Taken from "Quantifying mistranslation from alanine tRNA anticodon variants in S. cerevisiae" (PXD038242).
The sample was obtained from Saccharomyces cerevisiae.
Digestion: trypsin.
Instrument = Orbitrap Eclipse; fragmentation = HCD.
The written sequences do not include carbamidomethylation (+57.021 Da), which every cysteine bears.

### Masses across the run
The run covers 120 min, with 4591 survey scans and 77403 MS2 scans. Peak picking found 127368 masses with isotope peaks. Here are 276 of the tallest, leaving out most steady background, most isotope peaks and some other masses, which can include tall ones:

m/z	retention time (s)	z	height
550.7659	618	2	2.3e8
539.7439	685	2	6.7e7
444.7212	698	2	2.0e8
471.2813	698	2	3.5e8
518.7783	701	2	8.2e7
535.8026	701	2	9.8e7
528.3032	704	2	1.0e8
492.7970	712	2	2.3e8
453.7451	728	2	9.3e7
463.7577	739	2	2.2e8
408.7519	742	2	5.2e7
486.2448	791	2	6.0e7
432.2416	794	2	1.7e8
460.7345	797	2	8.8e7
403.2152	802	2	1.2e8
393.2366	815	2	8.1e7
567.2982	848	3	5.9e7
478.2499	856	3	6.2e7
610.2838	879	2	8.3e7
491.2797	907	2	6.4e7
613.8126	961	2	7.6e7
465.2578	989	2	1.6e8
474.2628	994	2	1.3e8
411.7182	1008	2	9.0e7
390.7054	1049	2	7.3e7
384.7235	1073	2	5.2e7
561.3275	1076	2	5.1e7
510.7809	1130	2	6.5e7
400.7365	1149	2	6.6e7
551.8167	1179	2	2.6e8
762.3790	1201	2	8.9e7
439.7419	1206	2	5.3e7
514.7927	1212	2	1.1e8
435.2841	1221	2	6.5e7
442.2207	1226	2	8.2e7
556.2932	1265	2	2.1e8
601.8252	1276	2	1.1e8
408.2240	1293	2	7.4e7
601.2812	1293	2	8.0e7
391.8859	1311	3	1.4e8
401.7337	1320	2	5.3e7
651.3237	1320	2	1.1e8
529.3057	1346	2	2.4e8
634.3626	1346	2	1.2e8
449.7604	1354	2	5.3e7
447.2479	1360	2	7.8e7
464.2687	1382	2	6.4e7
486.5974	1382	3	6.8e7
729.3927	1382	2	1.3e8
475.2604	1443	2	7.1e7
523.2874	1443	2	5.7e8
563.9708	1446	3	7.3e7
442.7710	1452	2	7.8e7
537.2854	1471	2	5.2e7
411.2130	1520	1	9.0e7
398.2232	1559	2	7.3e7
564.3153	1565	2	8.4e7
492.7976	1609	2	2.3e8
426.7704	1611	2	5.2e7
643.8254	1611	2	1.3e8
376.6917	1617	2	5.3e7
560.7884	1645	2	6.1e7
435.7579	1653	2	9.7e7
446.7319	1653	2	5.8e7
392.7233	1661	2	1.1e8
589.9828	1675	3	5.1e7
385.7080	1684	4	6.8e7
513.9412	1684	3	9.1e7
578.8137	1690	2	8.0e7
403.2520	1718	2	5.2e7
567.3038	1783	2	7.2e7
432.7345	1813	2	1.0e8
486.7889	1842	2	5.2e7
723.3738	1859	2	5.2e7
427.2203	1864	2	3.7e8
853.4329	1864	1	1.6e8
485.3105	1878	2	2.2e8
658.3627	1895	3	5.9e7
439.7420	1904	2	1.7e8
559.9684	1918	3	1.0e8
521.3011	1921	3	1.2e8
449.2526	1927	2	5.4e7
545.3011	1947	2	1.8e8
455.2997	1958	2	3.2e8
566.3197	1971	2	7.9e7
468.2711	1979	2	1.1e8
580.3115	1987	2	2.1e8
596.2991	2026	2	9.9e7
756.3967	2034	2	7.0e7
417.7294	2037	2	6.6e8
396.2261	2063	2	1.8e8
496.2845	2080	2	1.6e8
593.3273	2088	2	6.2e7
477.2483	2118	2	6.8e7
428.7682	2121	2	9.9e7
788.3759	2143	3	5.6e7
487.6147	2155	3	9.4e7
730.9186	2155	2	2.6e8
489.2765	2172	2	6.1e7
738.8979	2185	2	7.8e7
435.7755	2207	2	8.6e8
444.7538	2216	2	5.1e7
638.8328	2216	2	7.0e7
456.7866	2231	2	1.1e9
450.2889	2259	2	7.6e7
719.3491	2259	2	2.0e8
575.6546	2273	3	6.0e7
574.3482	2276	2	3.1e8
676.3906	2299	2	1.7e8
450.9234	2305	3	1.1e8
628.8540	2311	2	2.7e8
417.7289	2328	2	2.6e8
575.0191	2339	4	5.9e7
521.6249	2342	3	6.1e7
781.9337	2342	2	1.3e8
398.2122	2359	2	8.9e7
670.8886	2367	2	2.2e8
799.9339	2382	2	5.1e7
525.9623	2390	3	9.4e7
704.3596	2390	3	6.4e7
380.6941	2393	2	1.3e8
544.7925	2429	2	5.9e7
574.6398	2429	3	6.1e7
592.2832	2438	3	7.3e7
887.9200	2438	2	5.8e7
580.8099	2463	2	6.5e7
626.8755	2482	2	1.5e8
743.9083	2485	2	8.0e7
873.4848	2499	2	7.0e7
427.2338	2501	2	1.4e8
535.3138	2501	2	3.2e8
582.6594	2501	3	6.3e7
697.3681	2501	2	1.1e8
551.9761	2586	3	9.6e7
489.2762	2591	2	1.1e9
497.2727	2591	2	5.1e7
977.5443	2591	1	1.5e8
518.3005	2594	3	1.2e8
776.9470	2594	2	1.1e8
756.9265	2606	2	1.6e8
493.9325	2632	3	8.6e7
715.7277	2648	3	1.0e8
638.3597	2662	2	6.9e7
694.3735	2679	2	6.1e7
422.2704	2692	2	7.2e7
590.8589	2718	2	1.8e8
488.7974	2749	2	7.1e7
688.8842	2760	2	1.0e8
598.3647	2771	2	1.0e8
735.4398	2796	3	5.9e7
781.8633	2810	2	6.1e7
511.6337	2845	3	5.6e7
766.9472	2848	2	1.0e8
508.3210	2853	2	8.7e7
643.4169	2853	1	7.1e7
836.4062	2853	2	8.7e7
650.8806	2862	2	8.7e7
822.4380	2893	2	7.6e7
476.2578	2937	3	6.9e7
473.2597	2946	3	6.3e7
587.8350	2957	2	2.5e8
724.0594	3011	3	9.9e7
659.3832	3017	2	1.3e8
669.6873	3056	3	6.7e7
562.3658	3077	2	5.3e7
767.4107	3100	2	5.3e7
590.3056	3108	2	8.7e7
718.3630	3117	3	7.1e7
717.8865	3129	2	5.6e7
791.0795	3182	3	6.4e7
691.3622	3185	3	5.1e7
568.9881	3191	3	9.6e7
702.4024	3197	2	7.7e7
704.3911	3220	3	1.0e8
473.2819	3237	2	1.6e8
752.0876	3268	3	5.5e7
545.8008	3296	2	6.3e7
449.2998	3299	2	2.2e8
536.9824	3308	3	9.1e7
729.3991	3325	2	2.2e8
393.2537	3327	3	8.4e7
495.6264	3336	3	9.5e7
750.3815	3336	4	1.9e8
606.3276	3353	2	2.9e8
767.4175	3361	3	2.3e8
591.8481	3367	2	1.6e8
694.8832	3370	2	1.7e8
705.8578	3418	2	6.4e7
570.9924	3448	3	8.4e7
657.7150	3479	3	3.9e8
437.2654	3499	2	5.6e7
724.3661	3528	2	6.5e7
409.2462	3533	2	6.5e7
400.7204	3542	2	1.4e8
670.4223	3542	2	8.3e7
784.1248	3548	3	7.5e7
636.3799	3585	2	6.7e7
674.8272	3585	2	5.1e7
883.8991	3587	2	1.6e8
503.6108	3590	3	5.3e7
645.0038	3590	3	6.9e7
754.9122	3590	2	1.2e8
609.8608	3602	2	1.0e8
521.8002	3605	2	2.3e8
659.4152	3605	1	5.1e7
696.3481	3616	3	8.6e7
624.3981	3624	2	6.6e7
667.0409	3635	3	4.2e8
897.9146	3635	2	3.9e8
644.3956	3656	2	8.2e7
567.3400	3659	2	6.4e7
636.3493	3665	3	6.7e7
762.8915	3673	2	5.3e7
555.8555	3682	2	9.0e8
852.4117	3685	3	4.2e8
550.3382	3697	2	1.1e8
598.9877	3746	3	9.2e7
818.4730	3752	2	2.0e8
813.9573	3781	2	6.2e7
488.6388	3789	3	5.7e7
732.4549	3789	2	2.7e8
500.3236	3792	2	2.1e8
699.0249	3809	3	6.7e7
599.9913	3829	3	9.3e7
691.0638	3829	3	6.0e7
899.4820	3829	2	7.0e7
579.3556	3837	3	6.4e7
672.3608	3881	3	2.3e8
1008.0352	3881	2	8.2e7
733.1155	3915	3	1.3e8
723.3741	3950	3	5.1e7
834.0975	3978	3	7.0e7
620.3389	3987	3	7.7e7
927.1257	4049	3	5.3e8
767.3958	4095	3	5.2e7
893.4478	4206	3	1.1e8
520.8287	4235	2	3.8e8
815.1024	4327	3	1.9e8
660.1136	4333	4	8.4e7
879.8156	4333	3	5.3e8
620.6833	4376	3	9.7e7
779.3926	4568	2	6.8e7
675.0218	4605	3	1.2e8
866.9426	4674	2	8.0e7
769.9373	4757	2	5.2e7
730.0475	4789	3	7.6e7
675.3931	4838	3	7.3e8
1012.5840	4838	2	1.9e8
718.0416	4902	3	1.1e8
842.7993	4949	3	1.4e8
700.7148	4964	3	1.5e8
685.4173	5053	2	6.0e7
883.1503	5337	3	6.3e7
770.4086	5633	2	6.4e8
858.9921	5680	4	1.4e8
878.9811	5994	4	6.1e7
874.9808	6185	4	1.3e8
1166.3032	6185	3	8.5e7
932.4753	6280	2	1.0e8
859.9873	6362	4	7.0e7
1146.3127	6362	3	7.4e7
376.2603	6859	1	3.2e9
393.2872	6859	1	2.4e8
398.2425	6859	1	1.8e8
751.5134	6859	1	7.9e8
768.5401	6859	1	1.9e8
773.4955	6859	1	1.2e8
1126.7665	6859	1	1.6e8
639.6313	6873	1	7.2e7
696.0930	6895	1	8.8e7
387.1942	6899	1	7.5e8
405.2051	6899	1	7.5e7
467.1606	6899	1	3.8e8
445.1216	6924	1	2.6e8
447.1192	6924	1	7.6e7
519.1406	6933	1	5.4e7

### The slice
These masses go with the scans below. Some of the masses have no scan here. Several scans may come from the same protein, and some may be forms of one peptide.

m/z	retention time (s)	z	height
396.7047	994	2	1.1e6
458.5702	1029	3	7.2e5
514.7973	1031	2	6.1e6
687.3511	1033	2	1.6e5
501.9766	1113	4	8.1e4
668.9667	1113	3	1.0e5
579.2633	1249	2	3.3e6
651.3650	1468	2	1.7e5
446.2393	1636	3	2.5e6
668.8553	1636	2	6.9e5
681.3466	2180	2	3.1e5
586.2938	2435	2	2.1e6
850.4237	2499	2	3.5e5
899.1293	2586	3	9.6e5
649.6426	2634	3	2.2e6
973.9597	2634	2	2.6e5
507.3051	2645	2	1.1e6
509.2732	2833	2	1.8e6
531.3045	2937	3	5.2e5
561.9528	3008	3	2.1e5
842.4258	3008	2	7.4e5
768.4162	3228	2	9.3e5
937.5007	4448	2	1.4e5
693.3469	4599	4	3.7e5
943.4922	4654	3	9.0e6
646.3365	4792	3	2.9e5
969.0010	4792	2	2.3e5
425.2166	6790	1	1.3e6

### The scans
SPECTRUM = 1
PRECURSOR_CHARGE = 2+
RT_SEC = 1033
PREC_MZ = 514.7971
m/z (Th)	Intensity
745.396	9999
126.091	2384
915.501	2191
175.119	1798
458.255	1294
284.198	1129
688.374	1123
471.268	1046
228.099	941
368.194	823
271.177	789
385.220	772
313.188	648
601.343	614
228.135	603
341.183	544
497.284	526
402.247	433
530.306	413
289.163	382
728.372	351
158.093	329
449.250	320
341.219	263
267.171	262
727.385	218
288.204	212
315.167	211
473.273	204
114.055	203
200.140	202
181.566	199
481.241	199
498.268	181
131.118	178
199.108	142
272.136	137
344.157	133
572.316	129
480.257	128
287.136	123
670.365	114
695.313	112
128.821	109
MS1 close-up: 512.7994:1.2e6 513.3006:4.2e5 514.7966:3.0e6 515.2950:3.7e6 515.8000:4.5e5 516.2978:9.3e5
Match: IK(ac)GSAQINR
Estimated probability: 0.99
What each peak is: imm K(ac)-NH3 126.091; y1-NH3 158.093; y1 175.119; int K(ac)G-CO 200.140; int K(ac)G 228.135; b2-NH3 267.171; y2-NH3 272.136; b2 284.198; int SAQ 287.136; y2 289.163; int AQI 313.188; int K(ac)GS 315.167; b3 341.219; int GSAQ 344.157; y3-NH3 385.220; y3 402.247; y8-H2O²⁺ 449.250; y8²⁺ 458.255; y4 530.306; y5 601.343; y6-H2O 670.365; y6 688.374; y7-H2O 727.385; y7-NH3 728.372; y7 745.396; y8 915.501

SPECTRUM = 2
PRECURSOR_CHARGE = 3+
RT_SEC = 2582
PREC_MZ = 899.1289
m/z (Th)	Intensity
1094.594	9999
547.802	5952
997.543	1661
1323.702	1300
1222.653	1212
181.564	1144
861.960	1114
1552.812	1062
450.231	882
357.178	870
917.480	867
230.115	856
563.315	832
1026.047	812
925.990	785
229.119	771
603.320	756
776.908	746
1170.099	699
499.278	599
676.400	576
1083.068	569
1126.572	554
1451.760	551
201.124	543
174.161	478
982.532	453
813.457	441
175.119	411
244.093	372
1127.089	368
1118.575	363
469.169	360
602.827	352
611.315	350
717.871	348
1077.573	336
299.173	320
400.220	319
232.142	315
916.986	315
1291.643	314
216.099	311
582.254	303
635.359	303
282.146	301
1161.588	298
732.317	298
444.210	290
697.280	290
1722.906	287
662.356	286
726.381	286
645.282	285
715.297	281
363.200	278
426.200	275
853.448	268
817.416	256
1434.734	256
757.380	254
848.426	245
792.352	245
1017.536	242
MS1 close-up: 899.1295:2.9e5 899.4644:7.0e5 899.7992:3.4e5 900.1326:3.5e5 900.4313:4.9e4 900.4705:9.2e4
Match: LDQSSNSLQK(ac)TQTQPPSHLLSTSR
Estimated probability: 0.99
What each peak is: y1 175.119; a2 201.124; int QS 216.099; b2 229.119; int TQ 230.115; int DQ 244.093; int PPS 282.146; int QK(ac) 299.173; b3 357.178; y3 363.200; int QK(ac)T 400.220; b4-H2O 426.200; b4 444.210; y4 450.231; y9²⁺ 499.278; y10²⁺ 547.802; y5 563.315; y11-H2O²⁺ 602.827; y11-NH3²⁺ 603.320; b6 645.282; y12²⁺ 662.356; y6 676.400; y13-NH3²⁺ 717.871; y13²⁺ 726.381; b7 732.317; y14²⁺ 776.908; y7 813.457; y15-NH3²⁺ 853.448; y15²⁺ 861.960; y16-H2O²⁺ 916.986; y16-NH3²⁺ 917.480; y16²⁺ 925.990; y17²⁺ 982.532; y9 997.543; y18-NH3²⁺ 1017.536; y18²⁺ 1026.047; y10-NH3 1077.573; y19²⁺ 1083.068; y10 1094.594; y21-NH3²⁺ 1161.588; y21²⁺ 1170.099; y11 1222.653; y23²⁺ 1291.643; y12 1323.702; y13-NH3 1434.734; y13 1451.760; y14 1552.812; y15 1722.906

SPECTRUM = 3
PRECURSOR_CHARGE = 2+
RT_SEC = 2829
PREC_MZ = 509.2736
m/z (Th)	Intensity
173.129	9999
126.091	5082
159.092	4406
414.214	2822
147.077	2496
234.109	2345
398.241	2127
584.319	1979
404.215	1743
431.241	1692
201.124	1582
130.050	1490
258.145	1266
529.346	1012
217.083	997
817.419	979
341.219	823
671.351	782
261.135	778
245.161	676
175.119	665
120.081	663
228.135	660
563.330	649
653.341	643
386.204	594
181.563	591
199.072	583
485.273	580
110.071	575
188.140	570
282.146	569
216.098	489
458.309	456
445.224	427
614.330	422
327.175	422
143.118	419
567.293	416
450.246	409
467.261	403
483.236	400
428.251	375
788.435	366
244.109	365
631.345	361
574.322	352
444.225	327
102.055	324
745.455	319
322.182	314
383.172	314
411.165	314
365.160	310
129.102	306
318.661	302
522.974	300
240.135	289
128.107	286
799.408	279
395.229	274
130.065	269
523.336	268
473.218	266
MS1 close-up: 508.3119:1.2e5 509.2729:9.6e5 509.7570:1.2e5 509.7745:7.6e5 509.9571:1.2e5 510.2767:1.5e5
Match: SIWGK(ac)K(ac)SQ
Estimated probability: 0.90
What each peak is: imm K(ac)-NH3 126.091; y1-NH3 130.050; imm K(ac) 143.118; y1 147.077; imm W 159.092; a2 173.129; b2 201.124; y2-H2O 216.098; y2-NH3 217.083; int GK(ac) 228.135; y2 234.109; int K(ac)S-H2O 240.135; int WG 244.109; int K(ac)S 258.145; int K(ac)K(ac) 341.219; y3-H2O 386.204; int GK(ac)K(ac) 398.241; y3 404.215; int WGK(ac) 414.214; int K(ac)K(ac)S 428.251; b4 444.225; int GK(ac)K(ac)S 485.273; y4 574.322; int WGK(ac)K(ac) 584.319; b5 614.330; y5 631.345; y6-H2O 799.408; y6 817.419

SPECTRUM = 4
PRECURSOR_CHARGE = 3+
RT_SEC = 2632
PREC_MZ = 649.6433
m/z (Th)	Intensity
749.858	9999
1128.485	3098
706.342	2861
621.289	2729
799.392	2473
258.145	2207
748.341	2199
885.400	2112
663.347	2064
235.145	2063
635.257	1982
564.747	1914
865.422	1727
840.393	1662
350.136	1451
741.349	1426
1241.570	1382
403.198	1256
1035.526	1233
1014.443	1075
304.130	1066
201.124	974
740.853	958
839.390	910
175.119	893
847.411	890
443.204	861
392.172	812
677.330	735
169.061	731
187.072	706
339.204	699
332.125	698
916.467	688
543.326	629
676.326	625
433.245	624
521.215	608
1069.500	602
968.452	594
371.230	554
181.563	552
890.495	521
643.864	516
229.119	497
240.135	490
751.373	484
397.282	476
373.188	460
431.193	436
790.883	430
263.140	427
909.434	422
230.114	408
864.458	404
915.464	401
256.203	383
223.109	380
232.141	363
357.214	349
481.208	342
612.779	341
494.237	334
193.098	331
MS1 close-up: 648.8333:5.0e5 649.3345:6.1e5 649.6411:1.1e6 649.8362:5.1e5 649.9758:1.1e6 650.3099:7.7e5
Match: EGYVSK(ac)INEHLNEGCR
Estimated probability: 0.99
What each peak is: b2-H2O 169.061; y1 175.119; b2 187.072; int YV-CO 235.145; int SK(ac)-H2O 240.135; int SK(ac) 258.145; int YV 263.140; b3-H2O 332.125; int VSK(ac)-H2O 339.204; b3 350.136; int VSK(ac) 357.214; int SK(ac)I 371.230; y3 392.172; b4-H2O 431.193; y7²⁺ 443.204; int INEH 494.237; y4 521.215; y9²⁺ 564.747; y10-NH3²⁺ 612.779; y10²⁺ 621.289; y5 635.257; b6 706.342; y12-H2O²⁺ 740.853; y12-NH3²⁺ 741.349; y6 748.341; y12²⁺ 749.858; y13-NH3²⁺ 790.883; y13²⁺ 799.392; y7 885.400; y15²⁺ 909.434; b8-H2O 915.464; y8 1014.443; y9 1128.485; y10 1241.570

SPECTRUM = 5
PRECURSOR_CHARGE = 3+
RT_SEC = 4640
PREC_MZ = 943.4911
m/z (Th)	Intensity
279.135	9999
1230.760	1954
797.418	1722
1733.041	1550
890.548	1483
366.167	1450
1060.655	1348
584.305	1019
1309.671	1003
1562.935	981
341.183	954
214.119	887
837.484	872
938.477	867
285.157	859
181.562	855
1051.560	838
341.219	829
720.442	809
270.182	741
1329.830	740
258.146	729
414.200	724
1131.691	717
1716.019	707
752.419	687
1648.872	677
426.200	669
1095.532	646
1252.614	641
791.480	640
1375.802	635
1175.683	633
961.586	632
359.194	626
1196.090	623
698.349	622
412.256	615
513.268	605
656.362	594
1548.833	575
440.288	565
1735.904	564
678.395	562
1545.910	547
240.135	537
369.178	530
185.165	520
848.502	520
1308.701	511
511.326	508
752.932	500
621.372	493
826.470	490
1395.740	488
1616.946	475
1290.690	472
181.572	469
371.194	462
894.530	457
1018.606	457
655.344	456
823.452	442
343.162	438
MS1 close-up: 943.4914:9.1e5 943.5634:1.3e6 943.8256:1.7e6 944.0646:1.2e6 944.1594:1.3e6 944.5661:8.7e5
Match: unidentified

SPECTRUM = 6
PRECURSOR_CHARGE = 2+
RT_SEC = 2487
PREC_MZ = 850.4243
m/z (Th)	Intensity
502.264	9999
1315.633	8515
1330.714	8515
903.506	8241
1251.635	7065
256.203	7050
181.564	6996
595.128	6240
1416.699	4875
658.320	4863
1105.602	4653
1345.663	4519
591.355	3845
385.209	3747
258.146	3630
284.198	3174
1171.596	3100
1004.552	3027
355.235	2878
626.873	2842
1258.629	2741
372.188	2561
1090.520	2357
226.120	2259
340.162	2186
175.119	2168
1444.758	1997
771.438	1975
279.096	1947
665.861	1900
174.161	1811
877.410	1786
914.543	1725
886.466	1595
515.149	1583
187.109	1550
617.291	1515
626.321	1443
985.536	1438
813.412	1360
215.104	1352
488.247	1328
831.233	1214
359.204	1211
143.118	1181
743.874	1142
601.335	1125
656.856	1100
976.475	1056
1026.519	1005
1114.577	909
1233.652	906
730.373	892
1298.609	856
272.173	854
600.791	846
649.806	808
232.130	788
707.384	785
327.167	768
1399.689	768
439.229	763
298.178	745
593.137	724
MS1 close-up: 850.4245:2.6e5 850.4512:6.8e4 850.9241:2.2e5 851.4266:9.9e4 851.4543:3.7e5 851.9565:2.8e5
Match: DVK(ac)PQNVM(ox)IDPTER
Estimated probability: 0.99
What each peak is: imm K(ac) 143.118; y1 175.119; a2 187.109; b2 215.104; int PQN 340.162; b3 385.209; int PQNV 439.229; y4 502.264; y10-H2O²⁺ 600.791; y5 617.291; y11-CH4SO²⁺ 626.321; y11-NH3²⁺ 649.806; y11²⁺ 658.320; y6 730.373; y7-CH4SO 813.412; y7 877.410; y8 976.475; y9-CH4SO 1026.519; y9 1090.520; y11-CH4SO 1251.635; y11-NH3 1298.609; y11 1315.633

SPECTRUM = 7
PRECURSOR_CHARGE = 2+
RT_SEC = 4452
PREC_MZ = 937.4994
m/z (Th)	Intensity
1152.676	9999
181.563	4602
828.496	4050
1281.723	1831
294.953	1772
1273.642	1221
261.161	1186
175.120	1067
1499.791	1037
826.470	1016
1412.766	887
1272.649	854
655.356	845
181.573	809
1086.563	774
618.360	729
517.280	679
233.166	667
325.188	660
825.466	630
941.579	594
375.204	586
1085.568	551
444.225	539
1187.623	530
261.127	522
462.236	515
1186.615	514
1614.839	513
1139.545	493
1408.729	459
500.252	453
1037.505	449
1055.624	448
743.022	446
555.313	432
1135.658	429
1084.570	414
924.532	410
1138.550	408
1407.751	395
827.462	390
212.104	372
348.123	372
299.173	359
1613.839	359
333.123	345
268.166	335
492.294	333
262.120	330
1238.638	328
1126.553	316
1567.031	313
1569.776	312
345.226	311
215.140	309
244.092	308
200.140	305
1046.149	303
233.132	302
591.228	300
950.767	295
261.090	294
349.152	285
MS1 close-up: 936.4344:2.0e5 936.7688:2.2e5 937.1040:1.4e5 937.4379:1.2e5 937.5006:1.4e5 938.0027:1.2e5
Match: IFNSMEPNLPIGTTLAR
Estimated probability: 0.99
What each peak is: y1 175.120; int PN 212.104; int TL 215.140; a2 233.166; int ME 261.090; b2 261.161; int FN 262.120; int PIG 268.166; int PNL 325.188; int NSM 333.123; int SME 348.123; int FNS 349.152; b3 375.204; b4-H2O 444.225; b4 462.236; y6 618.360; y8 828.496; y9 941.579; y10 1055.624; y11-NH3 1135.658; y11 1152.676; b11-H2O 1238.638; y12 1281.723; y13 1412.766; y14 1499.791; y15 1613.839; y15 13C 1614.839

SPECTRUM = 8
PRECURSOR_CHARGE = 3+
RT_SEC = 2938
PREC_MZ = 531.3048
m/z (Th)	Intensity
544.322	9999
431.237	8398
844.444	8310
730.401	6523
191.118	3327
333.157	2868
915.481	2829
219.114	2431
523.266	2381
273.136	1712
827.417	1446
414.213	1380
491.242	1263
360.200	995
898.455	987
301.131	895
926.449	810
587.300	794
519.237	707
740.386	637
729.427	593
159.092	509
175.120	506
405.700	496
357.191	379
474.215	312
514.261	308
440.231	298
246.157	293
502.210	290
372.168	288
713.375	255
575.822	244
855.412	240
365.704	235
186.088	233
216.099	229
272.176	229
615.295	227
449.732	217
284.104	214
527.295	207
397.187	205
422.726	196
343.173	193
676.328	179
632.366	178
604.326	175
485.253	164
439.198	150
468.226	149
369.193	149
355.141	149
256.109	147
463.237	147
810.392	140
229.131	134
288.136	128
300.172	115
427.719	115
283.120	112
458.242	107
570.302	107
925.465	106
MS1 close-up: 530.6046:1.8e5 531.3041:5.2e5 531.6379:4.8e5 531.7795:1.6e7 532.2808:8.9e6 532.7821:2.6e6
Match: TNLLVNAHPLSTVGR
Estimated probability: 0.90
What each peak is: y1 175.120; b2 216.099; y11²⁺ 575.822; y7 729.427

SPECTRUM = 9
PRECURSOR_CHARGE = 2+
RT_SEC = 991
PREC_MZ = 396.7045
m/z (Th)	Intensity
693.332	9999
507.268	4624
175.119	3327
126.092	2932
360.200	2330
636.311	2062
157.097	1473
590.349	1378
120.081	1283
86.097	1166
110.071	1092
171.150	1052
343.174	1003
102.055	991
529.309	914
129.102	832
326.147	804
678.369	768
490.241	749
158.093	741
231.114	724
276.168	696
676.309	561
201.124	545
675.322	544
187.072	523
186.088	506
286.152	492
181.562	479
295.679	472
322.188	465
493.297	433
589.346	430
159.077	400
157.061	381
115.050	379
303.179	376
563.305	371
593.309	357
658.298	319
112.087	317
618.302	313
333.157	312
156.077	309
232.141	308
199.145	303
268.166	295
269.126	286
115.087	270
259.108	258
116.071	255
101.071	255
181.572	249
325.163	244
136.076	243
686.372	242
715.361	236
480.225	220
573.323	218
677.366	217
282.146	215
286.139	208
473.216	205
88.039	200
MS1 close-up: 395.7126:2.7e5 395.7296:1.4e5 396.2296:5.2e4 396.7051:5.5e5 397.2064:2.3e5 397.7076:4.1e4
Match: VGEFGQR
Estimated probability: 0.99
What each peak is: imm Q 101.071; imm E 102.055; imm R-NH3 112.087; imm F 120.081; a2 129.102; b2 157.097; y1-NH3 158.093; int GE-CO 159.077; y1 175.119; int GQ 186.088; int GE 187.072; b3 286.139; y2-NH3 286.152; y2 303.179; int FGQ 333.157; y3-NH3 343.174; y3 360.200; y4-NH3 490.241; y4 507.268; y5-H2O 618.302; y5 636.311; y6-H2O 675.322; y6-NH3 676.309; y6 693.332

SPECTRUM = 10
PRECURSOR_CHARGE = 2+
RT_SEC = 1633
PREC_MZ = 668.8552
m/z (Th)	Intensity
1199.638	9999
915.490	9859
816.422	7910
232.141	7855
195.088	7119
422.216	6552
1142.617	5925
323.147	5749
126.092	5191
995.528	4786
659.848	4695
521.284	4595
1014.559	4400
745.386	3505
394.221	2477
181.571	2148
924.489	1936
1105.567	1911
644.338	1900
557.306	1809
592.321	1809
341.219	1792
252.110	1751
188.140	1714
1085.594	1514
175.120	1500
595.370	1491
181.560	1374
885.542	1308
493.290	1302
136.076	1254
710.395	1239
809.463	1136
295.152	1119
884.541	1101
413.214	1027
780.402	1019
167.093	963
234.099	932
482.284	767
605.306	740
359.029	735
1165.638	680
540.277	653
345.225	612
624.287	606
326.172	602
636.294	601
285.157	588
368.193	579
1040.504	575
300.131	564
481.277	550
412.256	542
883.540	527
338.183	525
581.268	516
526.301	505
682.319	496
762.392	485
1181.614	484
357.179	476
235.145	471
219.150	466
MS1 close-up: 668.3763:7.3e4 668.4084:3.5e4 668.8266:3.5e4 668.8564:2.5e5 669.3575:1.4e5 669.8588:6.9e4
Match: HGGAVVATSPLDGR
Estimated probability: 0.99
What each peak is: a2 167.093; y1 175.120; b2 195.088; y2 232.141; b3-H2O 234.099; b3 252.110; int GGAV 285.157; a4 295.152; b4 323.147; int PLD 326.172; b8-H2O²⁺ 338.183; int AVVA 341.219; int ATSP 357.179; a5 394.221; b5 422.216; a6 493.290; b6 521.284; y5-NH3 540.277; y5 557.306; b7 592.321; y6 644.338; prec-H2O²⁺ 659.848; y7 745.386; b9-H2O 762.392; b9 780.402; y8 816.422; y9 915.490; y10 1014.559; y11 1085.594; b12 1105.567; y12 1142.617; y13 1199.638

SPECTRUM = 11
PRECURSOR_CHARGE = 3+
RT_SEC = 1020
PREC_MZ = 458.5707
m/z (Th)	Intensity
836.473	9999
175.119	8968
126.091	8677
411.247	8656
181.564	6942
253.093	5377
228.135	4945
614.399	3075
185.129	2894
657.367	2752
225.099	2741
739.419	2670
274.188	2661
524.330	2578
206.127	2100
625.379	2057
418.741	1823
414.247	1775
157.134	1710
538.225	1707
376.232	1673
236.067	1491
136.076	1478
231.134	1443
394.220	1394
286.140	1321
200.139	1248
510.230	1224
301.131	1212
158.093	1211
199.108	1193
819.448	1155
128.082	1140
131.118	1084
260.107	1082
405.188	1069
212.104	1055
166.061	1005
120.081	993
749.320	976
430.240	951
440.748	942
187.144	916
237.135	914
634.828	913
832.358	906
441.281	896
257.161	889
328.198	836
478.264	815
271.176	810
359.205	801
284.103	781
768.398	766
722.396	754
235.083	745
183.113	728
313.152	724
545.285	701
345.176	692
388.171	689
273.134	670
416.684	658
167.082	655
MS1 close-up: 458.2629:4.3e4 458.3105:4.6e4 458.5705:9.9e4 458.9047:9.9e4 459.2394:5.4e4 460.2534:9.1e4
Match: DK(ac)DHPNTLHVR
Estimated probability: 0.95
What each peak is: imm K(ac)-NH3 126.091; y1-NH3 158.093; y1 175.119; y3²⁺ 206.127; int PN 212.104; int DH-CO 225.099; int HV 237.135; int DH 253.093; y2-NH3 257.161; y2 274.188; b2 286.140; int PNT 313.152; y3-NH3 394.220; y3 411.247; b7-H2O²⁺ 416.684; y7²⁺ 418.741; y8-H2O²⁺ 478.264; a4 510.230; y4 524.330; b4 538.225; y5 625.379; y6-NH3 722.396; y6 739.419; b6 749.320; y7-NH3 819.448; b7-H2O 832.358; y7 836.473

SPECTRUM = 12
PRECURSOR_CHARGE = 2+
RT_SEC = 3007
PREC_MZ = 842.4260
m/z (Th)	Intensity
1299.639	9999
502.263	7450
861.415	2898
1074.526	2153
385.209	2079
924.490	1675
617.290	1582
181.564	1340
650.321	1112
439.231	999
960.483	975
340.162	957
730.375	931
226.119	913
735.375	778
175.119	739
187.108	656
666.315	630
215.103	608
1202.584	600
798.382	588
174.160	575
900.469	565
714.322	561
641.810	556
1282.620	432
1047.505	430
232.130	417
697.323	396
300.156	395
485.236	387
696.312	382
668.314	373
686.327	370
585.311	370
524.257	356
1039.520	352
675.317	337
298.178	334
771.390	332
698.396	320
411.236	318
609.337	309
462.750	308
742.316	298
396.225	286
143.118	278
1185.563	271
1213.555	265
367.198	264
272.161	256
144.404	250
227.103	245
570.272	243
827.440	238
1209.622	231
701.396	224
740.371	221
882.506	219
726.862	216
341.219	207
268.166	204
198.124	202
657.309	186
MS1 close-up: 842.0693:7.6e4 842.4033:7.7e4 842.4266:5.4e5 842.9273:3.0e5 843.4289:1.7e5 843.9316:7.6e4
Compared with scan 6, the neutral mass is about 16.00 Da lighter. Shared peaks include scan 6's b2, b3, y1, y4, y5 and y6. Moved by the same mass, divided by the ion's charge: that scan's y7 to 861.415, y8 to 960.483, y9 to 1074.526, y11 to 1299.639, y11²⁺ to 650.321.
Match: DVK(ac)PQNVMIDPTER
Estimated probability: 0.99
What each peak is: imm K(ac) 143.118; y1 175.119; a2 187.108; int PQ-CO 198.124; b2 215.103; int PQ 226.119; int K(ac)P 268.166; int PQN 340.162; b3-H2O 367.198; b3 385.209; int K(ac)PQ 396.225; int PQNV 439.231; y4-NH3 485.236; y4 502.263; int PQNVM 570.272; y5 617.290; y11-NH3²⁺ 641.810; y11²⁺ 650.321; y12-NH3²⁺ 726.862; y6 730.375; y12²⁺ 735.375; y7 861.415; y8 960.483; y9 1074.526; y10-NH3 1185.563; y10 1202.584; y11-NH3 1282.620; y11 1299.639

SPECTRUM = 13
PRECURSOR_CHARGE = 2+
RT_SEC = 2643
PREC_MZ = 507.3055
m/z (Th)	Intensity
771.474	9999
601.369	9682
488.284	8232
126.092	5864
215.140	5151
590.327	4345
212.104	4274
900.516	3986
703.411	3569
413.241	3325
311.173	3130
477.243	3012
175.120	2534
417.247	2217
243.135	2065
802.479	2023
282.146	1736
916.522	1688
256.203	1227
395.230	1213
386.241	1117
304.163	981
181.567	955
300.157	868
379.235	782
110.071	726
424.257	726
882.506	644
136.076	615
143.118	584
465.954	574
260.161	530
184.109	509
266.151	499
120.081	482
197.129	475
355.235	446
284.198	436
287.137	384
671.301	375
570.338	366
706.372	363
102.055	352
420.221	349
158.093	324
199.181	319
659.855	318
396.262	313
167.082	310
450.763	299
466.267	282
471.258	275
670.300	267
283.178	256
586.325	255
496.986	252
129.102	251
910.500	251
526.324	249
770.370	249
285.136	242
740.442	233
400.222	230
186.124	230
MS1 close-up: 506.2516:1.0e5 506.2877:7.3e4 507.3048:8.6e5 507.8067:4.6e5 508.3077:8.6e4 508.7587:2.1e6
Match: LEK(ac)LALER
Estimated probability: 0.99
What each peak is: imm E 102.055; imm K(ac)-NH3 126.092; imm K(ac) 143.118; y1-NH3 158.093; y1 175.120; a2 215.140; b2 243.135; int K(ac)L-CO 256.203; int EK(ac)-H2O 282.146; int K(ac)L 284.198; y2-NH3 287.137; int EK(ac) 300.157; y2 304.163; int K(ac)LA 355.235; y6²⁺ 386.241; b3-H2O 395.230; y3-NH3 400.222; b3 413.241; y3 417.247; y7²⁺ 450.763; y4-NH3 471.258; y4 488.284; b4 526.324; y5 601.369; y6 771.474; y7-H2O 882.506; y7 900.516

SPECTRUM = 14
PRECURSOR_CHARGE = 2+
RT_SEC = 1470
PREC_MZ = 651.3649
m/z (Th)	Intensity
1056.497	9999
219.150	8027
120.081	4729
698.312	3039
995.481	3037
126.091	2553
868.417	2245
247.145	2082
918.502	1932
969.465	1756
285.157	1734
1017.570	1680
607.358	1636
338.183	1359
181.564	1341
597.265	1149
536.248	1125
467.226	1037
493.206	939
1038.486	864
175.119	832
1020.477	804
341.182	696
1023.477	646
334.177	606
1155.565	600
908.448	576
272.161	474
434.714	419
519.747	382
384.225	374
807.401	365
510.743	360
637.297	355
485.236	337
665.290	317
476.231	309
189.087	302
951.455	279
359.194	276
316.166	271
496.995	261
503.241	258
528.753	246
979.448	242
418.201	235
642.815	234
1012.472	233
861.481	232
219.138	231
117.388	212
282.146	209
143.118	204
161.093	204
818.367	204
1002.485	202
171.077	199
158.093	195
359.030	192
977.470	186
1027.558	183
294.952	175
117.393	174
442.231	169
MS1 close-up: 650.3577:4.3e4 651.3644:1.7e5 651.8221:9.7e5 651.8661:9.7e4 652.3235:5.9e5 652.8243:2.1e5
Match: NK(ac)VGSNTTLK(ac)R
Estimated probability: 0.40
Lower-ranked matches: another sequence or form (0.60)
What each peak is: imm K(ac)-NH3 126.091; imm K(ac) 143.118; y1-NH3 158.093; y1 175.119; b2 285.157; b3 384.225; y7 861.481; y8 918.502; y9 1017.570

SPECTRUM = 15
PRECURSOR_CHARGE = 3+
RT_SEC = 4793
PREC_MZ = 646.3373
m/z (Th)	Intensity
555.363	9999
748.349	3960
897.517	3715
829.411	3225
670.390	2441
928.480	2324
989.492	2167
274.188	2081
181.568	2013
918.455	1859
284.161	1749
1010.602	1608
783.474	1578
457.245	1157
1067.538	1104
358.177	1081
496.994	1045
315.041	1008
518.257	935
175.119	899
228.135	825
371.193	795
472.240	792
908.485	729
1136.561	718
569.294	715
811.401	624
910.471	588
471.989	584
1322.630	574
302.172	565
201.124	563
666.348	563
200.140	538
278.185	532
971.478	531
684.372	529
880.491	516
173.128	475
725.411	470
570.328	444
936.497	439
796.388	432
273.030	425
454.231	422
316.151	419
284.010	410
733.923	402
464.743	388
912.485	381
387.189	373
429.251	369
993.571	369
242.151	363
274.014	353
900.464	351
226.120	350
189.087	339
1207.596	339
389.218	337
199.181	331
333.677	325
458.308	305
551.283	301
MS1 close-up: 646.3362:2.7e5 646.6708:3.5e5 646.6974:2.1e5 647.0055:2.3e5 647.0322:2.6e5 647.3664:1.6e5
Match: STLLSLDAFAK(ac)TEEDVR
Estimated probability: 0.99
What each peak is: y1 175.119; b2 189.087; y2 274.188; b3-H2O 284.161; b3 302.172; int SLD 316.151; int SLDA 387.189; y3 389.218; int AK(ac)TE 472.240; y4 518.257; y6 748.349; y7 918.455; y8-H2O 971.478; y8 989.492; y9 1136.561; y10 1207.596; y11 1322.630

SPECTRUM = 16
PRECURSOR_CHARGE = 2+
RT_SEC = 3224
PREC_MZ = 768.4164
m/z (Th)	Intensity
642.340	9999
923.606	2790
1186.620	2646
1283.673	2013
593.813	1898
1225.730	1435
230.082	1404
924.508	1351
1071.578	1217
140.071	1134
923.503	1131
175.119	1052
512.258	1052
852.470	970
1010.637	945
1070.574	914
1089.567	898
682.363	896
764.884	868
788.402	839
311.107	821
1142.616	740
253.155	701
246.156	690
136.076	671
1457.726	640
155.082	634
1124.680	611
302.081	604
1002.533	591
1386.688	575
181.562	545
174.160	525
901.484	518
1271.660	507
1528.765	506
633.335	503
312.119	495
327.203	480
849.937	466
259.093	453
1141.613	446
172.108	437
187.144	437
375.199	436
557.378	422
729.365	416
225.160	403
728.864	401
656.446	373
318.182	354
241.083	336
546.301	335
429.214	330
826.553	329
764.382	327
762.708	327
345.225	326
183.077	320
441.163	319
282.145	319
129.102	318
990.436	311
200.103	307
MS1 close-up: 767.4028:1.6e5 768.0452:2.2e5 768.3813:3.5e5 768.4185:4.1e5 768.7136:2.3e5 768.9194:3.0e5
Match: (ac)-PLPPSTLNQK(ac)SNR
Estimated probability: 0.99
What each peak is: b1 140.071; y1 175.119; a2 225.160; b2 253.155; int PPS 282.145; y4 546.301; y10²⁺ 593.813; y11-H2O²⁺ 633.335; y11²⁺ 642.340; y6 788.402; y7 901.484; y8 1002.533; y9 1089.567; b10-H2O 1142.616; y10 1186.620; y11 1283.673

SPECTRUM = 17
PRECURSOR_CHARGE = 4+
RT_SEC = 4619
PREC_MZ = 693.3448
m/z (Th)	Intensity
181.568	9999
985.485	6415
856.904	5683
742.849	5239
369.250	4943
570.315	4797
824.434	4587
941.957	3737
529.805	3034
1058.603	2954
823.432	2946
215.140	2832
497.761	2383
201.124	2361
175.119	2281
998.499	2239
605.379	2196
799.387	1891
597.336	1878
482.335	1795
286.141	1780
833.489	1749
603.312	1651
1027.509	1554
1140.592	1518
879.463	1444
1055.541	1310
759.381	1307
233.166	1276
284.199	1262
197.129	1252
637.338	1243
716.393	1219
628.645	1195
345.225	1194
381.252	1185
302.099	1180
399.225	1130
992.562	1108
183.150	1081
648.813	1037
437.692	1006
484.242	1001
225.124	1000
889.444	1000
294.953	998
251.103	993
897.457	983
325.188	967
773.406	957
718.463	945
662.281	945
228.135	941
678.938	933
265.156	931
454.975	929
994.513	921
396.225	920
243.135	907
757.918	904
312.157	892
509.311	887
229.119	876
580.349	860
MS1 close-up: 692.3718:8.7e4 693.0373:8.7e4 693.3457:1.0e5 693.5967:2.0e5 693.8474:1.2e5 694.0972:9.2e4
Match: ELSATCLLK(ac)DITSSSHPDSNHFIR
Estimated probability: 0.90
What each peak is: y1 175.119; a2 215.140; b2-H2O 225.124; b2 243.135; b3-H2O 312.157; int LK(ac)D 399.225; b5-H2O 484.242; y11²⁺ 648.813; b6 662.281; y13²⁺ 742.849; y6 773.406; y14²⁺ 799.387; y15²⁺ 856.904; b17²⁺ 941.957; y8 985.485; y17²⁺ 998.499

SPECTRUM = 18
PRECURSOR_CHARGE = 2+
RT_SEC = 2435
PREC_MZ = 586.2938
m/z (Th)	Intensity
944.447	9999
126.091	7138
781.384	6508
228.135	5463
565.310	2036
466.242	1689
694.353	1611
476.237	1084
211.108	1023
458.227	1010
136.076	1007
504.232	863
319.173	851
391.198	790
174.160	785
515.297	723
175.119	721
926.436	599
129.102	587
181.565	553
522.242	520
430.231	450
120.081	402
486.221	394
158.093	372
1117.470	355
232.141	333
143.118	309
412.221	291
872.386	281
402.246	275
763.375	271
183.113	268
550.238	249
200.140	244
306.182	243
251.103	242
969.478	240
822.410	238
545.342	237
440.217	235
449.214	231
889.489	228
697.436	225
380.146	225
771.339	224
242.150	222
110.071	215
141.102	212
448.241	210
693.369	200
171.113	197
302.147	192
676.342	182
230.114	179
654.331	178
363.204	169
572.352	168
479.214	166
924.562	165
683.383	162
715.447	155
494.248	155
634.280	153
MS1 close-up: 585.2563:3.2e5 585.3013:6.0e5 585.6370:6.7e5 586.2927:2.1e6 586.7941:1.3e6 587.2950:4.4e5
Match: GK(ac)YSEVFSGR
Estimated probability: 0.99
What each peak is: imm F 120.081; imm K(ac)-NH3 126.091; imm Y 136.076; imm K(ac) 143.118; y1-NH3 158.093; y1 175.119; a2 200.140; b2-NH3 211.108; b2 228.135; y2 232.141; int YS 251.103; y3-NH3 302.147; y3 319.173; a3 363.204; int YSE 380.146; b3 391.198; y4-NH3 449.214; y4 466.242; int YSEV 479.214; y5 565.310; y6-H2O 676.342; y6 694.353; y7-H2O 763.375; y7 781.384; y8-H2O 926.436; y8 944.447
Apparently also in the isolation window: NATGALLNMTHSEENR, 3+, precursor 586.62. Ions: y5 634.280; y6 771.339; y7 872.386; y9 1117.470

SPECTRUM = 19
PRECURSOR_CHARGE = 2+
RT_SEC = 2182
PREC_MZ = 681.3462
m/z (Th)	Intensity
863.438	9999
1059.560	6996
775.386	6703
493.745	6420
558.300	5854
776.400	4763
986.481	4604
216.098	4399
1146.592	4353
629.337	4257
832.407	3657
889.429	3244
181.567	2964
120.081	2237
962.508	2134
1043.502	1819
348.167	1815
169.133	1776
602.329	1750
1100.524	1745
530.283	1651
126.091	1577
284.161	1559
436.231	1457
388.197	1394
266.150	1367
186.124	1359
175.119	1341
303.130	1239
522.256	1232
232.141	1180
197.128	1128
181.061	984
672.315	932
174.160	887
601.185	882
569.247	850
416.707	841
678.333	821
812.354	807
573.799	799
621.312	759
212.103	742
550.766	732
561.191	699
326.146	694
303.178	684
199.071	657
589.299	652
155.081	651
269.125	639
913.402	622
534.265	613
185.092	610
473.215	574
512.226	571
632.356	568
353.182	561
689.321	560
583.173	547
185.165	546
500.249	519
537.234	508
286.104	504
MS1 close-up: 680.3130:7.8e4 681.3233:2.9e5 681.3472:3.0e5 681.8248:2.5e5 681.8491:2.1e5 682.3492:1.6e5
Match: SQSPVSFAPTQGR
Estimated probability: 0.99
What each peak is: imm F 120.081; int PV-CO 169.133; y1 175.119; int SP 185.092; int PV 197.128; b2-NH3 199.071; b2 216.098; y2 232.141; int SPV-H2O 266.150; int SPV 284.161; b3-NH3 286.104; b3 303.130; y10²⁺ 530.283; y5 558.300; y11²⁺ 573.799; y6 629.337; y7 776.400; y8 863.438; y9 962.508; y10 1059.560; y11 1146.592

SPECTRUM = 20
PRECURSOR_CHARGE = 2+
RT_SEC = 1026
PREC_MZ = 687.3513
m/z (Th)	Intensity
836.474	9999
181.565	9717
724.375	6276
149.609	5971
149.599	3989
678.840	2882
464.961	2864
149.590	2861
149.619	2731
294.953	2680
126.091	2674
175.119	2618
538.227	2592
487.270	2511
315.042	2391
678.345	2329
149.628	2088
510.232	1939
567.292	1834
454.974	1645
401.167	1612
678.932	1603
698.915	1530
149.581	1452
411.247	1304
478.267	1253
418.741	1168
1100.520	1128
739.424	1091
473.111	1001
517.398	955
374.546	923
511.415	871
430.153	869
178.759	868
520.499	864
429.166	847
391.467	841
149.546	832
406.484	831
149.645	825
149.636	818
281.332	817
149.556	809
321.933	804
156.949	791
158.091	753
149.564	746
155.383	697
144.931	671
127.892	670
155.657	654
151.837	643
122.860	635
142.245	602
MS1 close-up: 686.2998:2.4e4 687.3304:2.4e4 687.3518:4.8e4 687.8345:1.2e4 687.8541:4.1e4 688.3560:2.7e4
Same neutral mass as scan 11, at another charge and at about the same time. Shared peaks include that scan's b4, y1, y3, y6, y7 and y7²⁺.
Match: DK(ac)DHPNTLHVR
Estimated probability: 0.95
What each peak is: imm K(ac)-NH3 126.091; y1-NH3 158.091; y1 175.119; b3 401.167; y3 411.247; y7²⁺ 418.741; y8-H2O²⁺ 478.267; y8²⁺ 487.270; a4 510.232; b4 538.227; prec-H2O²⁺ 678.345; prec-NH3²⁺ 678.840; y6 739.424; y7 836.474; b9 1100.520

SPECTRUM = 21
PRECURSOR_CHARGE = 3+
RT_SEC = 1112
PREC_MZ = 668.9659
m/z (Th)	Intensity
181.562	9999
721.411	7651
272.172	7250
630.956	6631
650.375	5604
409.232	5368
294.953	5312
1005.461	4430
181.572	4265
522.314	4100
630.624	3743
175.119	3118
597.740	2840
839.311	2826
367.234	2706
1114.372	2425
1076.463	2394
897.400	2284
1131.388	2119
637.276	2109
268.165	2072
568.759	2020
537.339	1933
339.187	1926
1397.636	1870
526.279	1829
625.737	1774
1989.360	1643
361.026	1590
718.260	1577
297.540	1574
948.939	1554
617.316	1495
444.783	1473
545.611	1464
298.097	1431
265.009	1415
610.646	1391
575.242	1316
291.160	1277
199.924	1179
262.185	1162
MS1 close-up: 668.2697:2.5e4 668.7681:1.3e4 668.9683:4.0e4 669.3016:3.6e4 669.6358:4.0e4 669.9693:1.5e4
Match: DPGNSHCADCK(ac)AQLHPR
Estimated probability: 0.99
What each peak is: y1 175.119; y2 272.172; y3 409.232; y4 522.314; y8²⁺ 526.279; y16³⁺ 630.624; y16³⁺ 13C 630.956; y5 650.375; y6 721.411; b8 839.311; b10 1114.372; y11 1397.636

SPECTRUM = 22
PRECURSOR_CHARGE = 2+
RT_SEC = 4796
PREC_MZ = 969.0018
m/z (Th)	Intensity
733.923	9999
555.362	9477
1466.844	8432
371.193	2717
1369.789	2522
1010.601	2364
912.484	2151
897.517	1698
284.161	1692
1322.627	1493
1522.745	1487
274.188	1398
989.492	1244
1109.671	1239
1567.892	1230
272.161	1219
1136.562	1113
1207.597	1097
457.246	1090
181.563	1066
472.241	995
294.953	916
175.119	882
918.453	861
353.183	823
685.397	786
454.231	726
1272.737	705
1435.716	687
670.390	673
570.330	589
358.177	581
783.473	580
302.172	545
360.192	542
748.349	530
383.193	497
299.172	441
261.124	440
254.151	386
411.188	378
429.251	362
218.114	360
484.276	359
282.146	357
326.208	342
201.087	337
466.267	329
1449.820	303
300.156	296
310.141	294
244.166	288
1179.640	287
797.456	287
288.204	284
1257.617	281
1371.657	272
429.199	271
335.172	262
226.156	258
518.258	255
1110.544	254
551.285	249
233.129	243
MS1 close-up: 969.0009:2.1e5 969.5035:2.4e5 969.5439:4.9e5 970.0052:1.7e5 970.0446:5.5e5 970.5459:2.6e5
Same neutral mass as scan 15, at another charge and at about the same time. The peaks in common include scan 15's y2, y4, y6, y7, y8, y9, y10 and y11.
Match: STLLSLDAFAK(ac)TEEDVR
Estimated probability: 0.99
What each peak is: y1 175.119; y2 274.188; b3-H2O 284.161; b3 302.172; b5-H2O 484.276; y4 518.258; y6 748.349; y7 918.453; y8 989.492; y9 1136.562; y10 1207.597; y11 1322.627; y12 1435.716; y13 1522.745

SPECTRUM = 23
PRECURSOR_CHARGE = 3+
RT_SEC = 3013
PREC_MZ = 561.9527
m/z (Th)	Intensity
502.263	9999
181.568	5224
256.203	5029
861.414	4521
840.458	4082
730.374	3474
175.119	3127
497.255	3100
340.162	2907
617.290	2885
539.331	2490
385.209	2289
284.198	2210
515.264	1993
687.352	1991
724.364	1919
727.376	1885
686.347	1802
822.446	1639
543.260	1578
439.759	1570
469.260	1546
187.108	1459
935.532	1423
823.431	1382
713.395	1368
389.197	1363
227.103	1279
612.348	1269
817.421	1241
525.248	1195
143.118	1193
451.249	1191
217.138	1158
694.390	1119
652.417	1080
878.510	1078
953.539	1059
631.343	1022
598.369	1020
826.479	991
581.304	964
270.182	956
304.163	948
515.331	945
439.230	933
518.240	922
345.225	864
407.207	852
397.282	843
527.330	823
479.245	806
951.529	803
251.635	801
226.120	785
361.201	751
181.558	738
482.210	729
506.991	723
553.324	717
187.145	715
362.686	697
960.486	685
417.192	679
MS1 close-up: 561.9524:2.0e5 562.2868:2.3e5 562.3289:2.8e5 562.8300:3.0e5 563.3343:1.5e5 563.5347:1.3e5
Same neutral mass as scan 12, at another charge and at about the same time. Recurring here: scan 12's b3, y1, y4, y5, y6, y7 and y8.
Match: DVK(ac)PQNVMIDPTER
Estimated probability: 0.95
Lower-ranked matches: (ac)-DVKPQNVMIDPTER (0.05)
What each peak is for the leading candidate: imm K(ac) 143.118; y1 175.119; a2 187.108; y4²⁺ 251.635; y2 304.163; int PQN 340.162; b6²⁺ 362.686; b3 385.209; int PQNV 439.230; y4 502.263; y5 617.290; b6 724.364; y6 730.374; b7 823.431; y7 861.414; y8 960.486

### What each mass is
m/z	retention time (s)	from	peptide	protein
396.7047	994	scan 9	VGEFGQR	AGE2
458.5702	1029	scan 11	DK(ac)DHPNTLHVR	ERV46
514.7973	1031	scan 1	IK(ac)GSAQINR	ERV46
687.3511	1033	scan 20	DK(ac)DHPNTLHVR	ERV46
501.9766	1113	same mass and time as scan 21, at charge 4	DPGNSHCADCK(ac)AQLHPR	AGE2
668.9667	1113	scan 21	DPGNSHCADCK(ac)AQLHPR	AGE2
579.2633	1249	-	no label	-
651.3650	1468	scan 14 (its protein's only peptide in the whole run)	NK(ac)VGSNTTLK(ac)R (only a guess)	PPS1, if the peptide is right (rests on one peptide)
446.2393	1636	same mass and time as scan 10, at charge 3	HGGAVVATSPLDGR	ERV46
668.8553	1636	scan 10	HGGAVVATSPLDGR	ERV46
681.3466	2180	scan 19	SQSPVSFAPTQGR	USA1
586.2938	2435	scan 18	GK(ac)YSEVFSGR	CKA2
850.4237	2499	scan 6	DVK(ac)PQNVM(ox)IDPTER	CKA2
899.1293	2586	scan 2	LDQSSNSLQK(ac)TQTQPPSHLLSTSR	AGE2
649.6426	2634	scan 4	EGYVSK(ac)INEHLNEGCR	ERV46
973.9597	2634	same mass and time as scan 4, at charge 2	EGYVSK(ac)INEHLNEGCR	ERV46
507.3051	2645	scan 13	LEK(ac)LALER	USA1
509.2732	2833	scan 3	SIWGK(ac)K(ac)SQ	ERV46
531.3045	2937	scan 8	TNLLVNAHPLSTVGR	USA1
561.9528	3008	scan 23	DVK(ac)PQNVMIDPTER (site uncertain)	CKA2
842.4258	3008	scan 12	DVK(ac)PQNVMIDPTER	CKA2
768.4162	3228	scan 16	(ac)-PLPPSTLNQK(ac)SNR	CKA2
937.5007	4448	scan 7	IFNSMEPNLPIGTTLAR	USA1
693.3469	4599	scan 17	ELSATCLLK(ac)DITSSSHPDSNHFIR	USA1
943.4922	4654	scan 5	no label	-
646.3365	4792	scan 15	STLLSLDAFAK(ac)TEEDVR	ERV46
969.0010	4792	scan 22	STLLSLDAFAK(ac)TEEDVR	ERV46
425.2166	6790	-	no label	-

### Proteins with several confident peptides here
- Scans 1, 3, 4, 10, 11, 15, 20 and 22: 6 peptides of ER-derived vesicles protein ERV46 (ERV46, P39727). These scans cover residues 4-20, 192-216, 276-289, 340-350 and 408-415 of its 415 residues.
- Scans 2, 9 and 21: 3 peptides of ADP-ribosylation factor GTPase-activating protein effector protein 2 (AGE2, P40529). These scans cover residues 17-33, 156-179 and 219-225 of its 298 residues.
- Scans 6, 12, 16, 18 and 23: 3 peptides of Casein kinase II subunit alpha' (CKA2, P19454). These scans cover residues 2-14, 59-68 and 167-180 of its 339 residues.
- Scans 7, 8, 13, 17 and 19: 5 peptides of U1 SNP1-associating protein 1 (USA1, Q03714). These scans cover residues 24-38, 85-108, 149-173 and 374-386 of its 838 residues.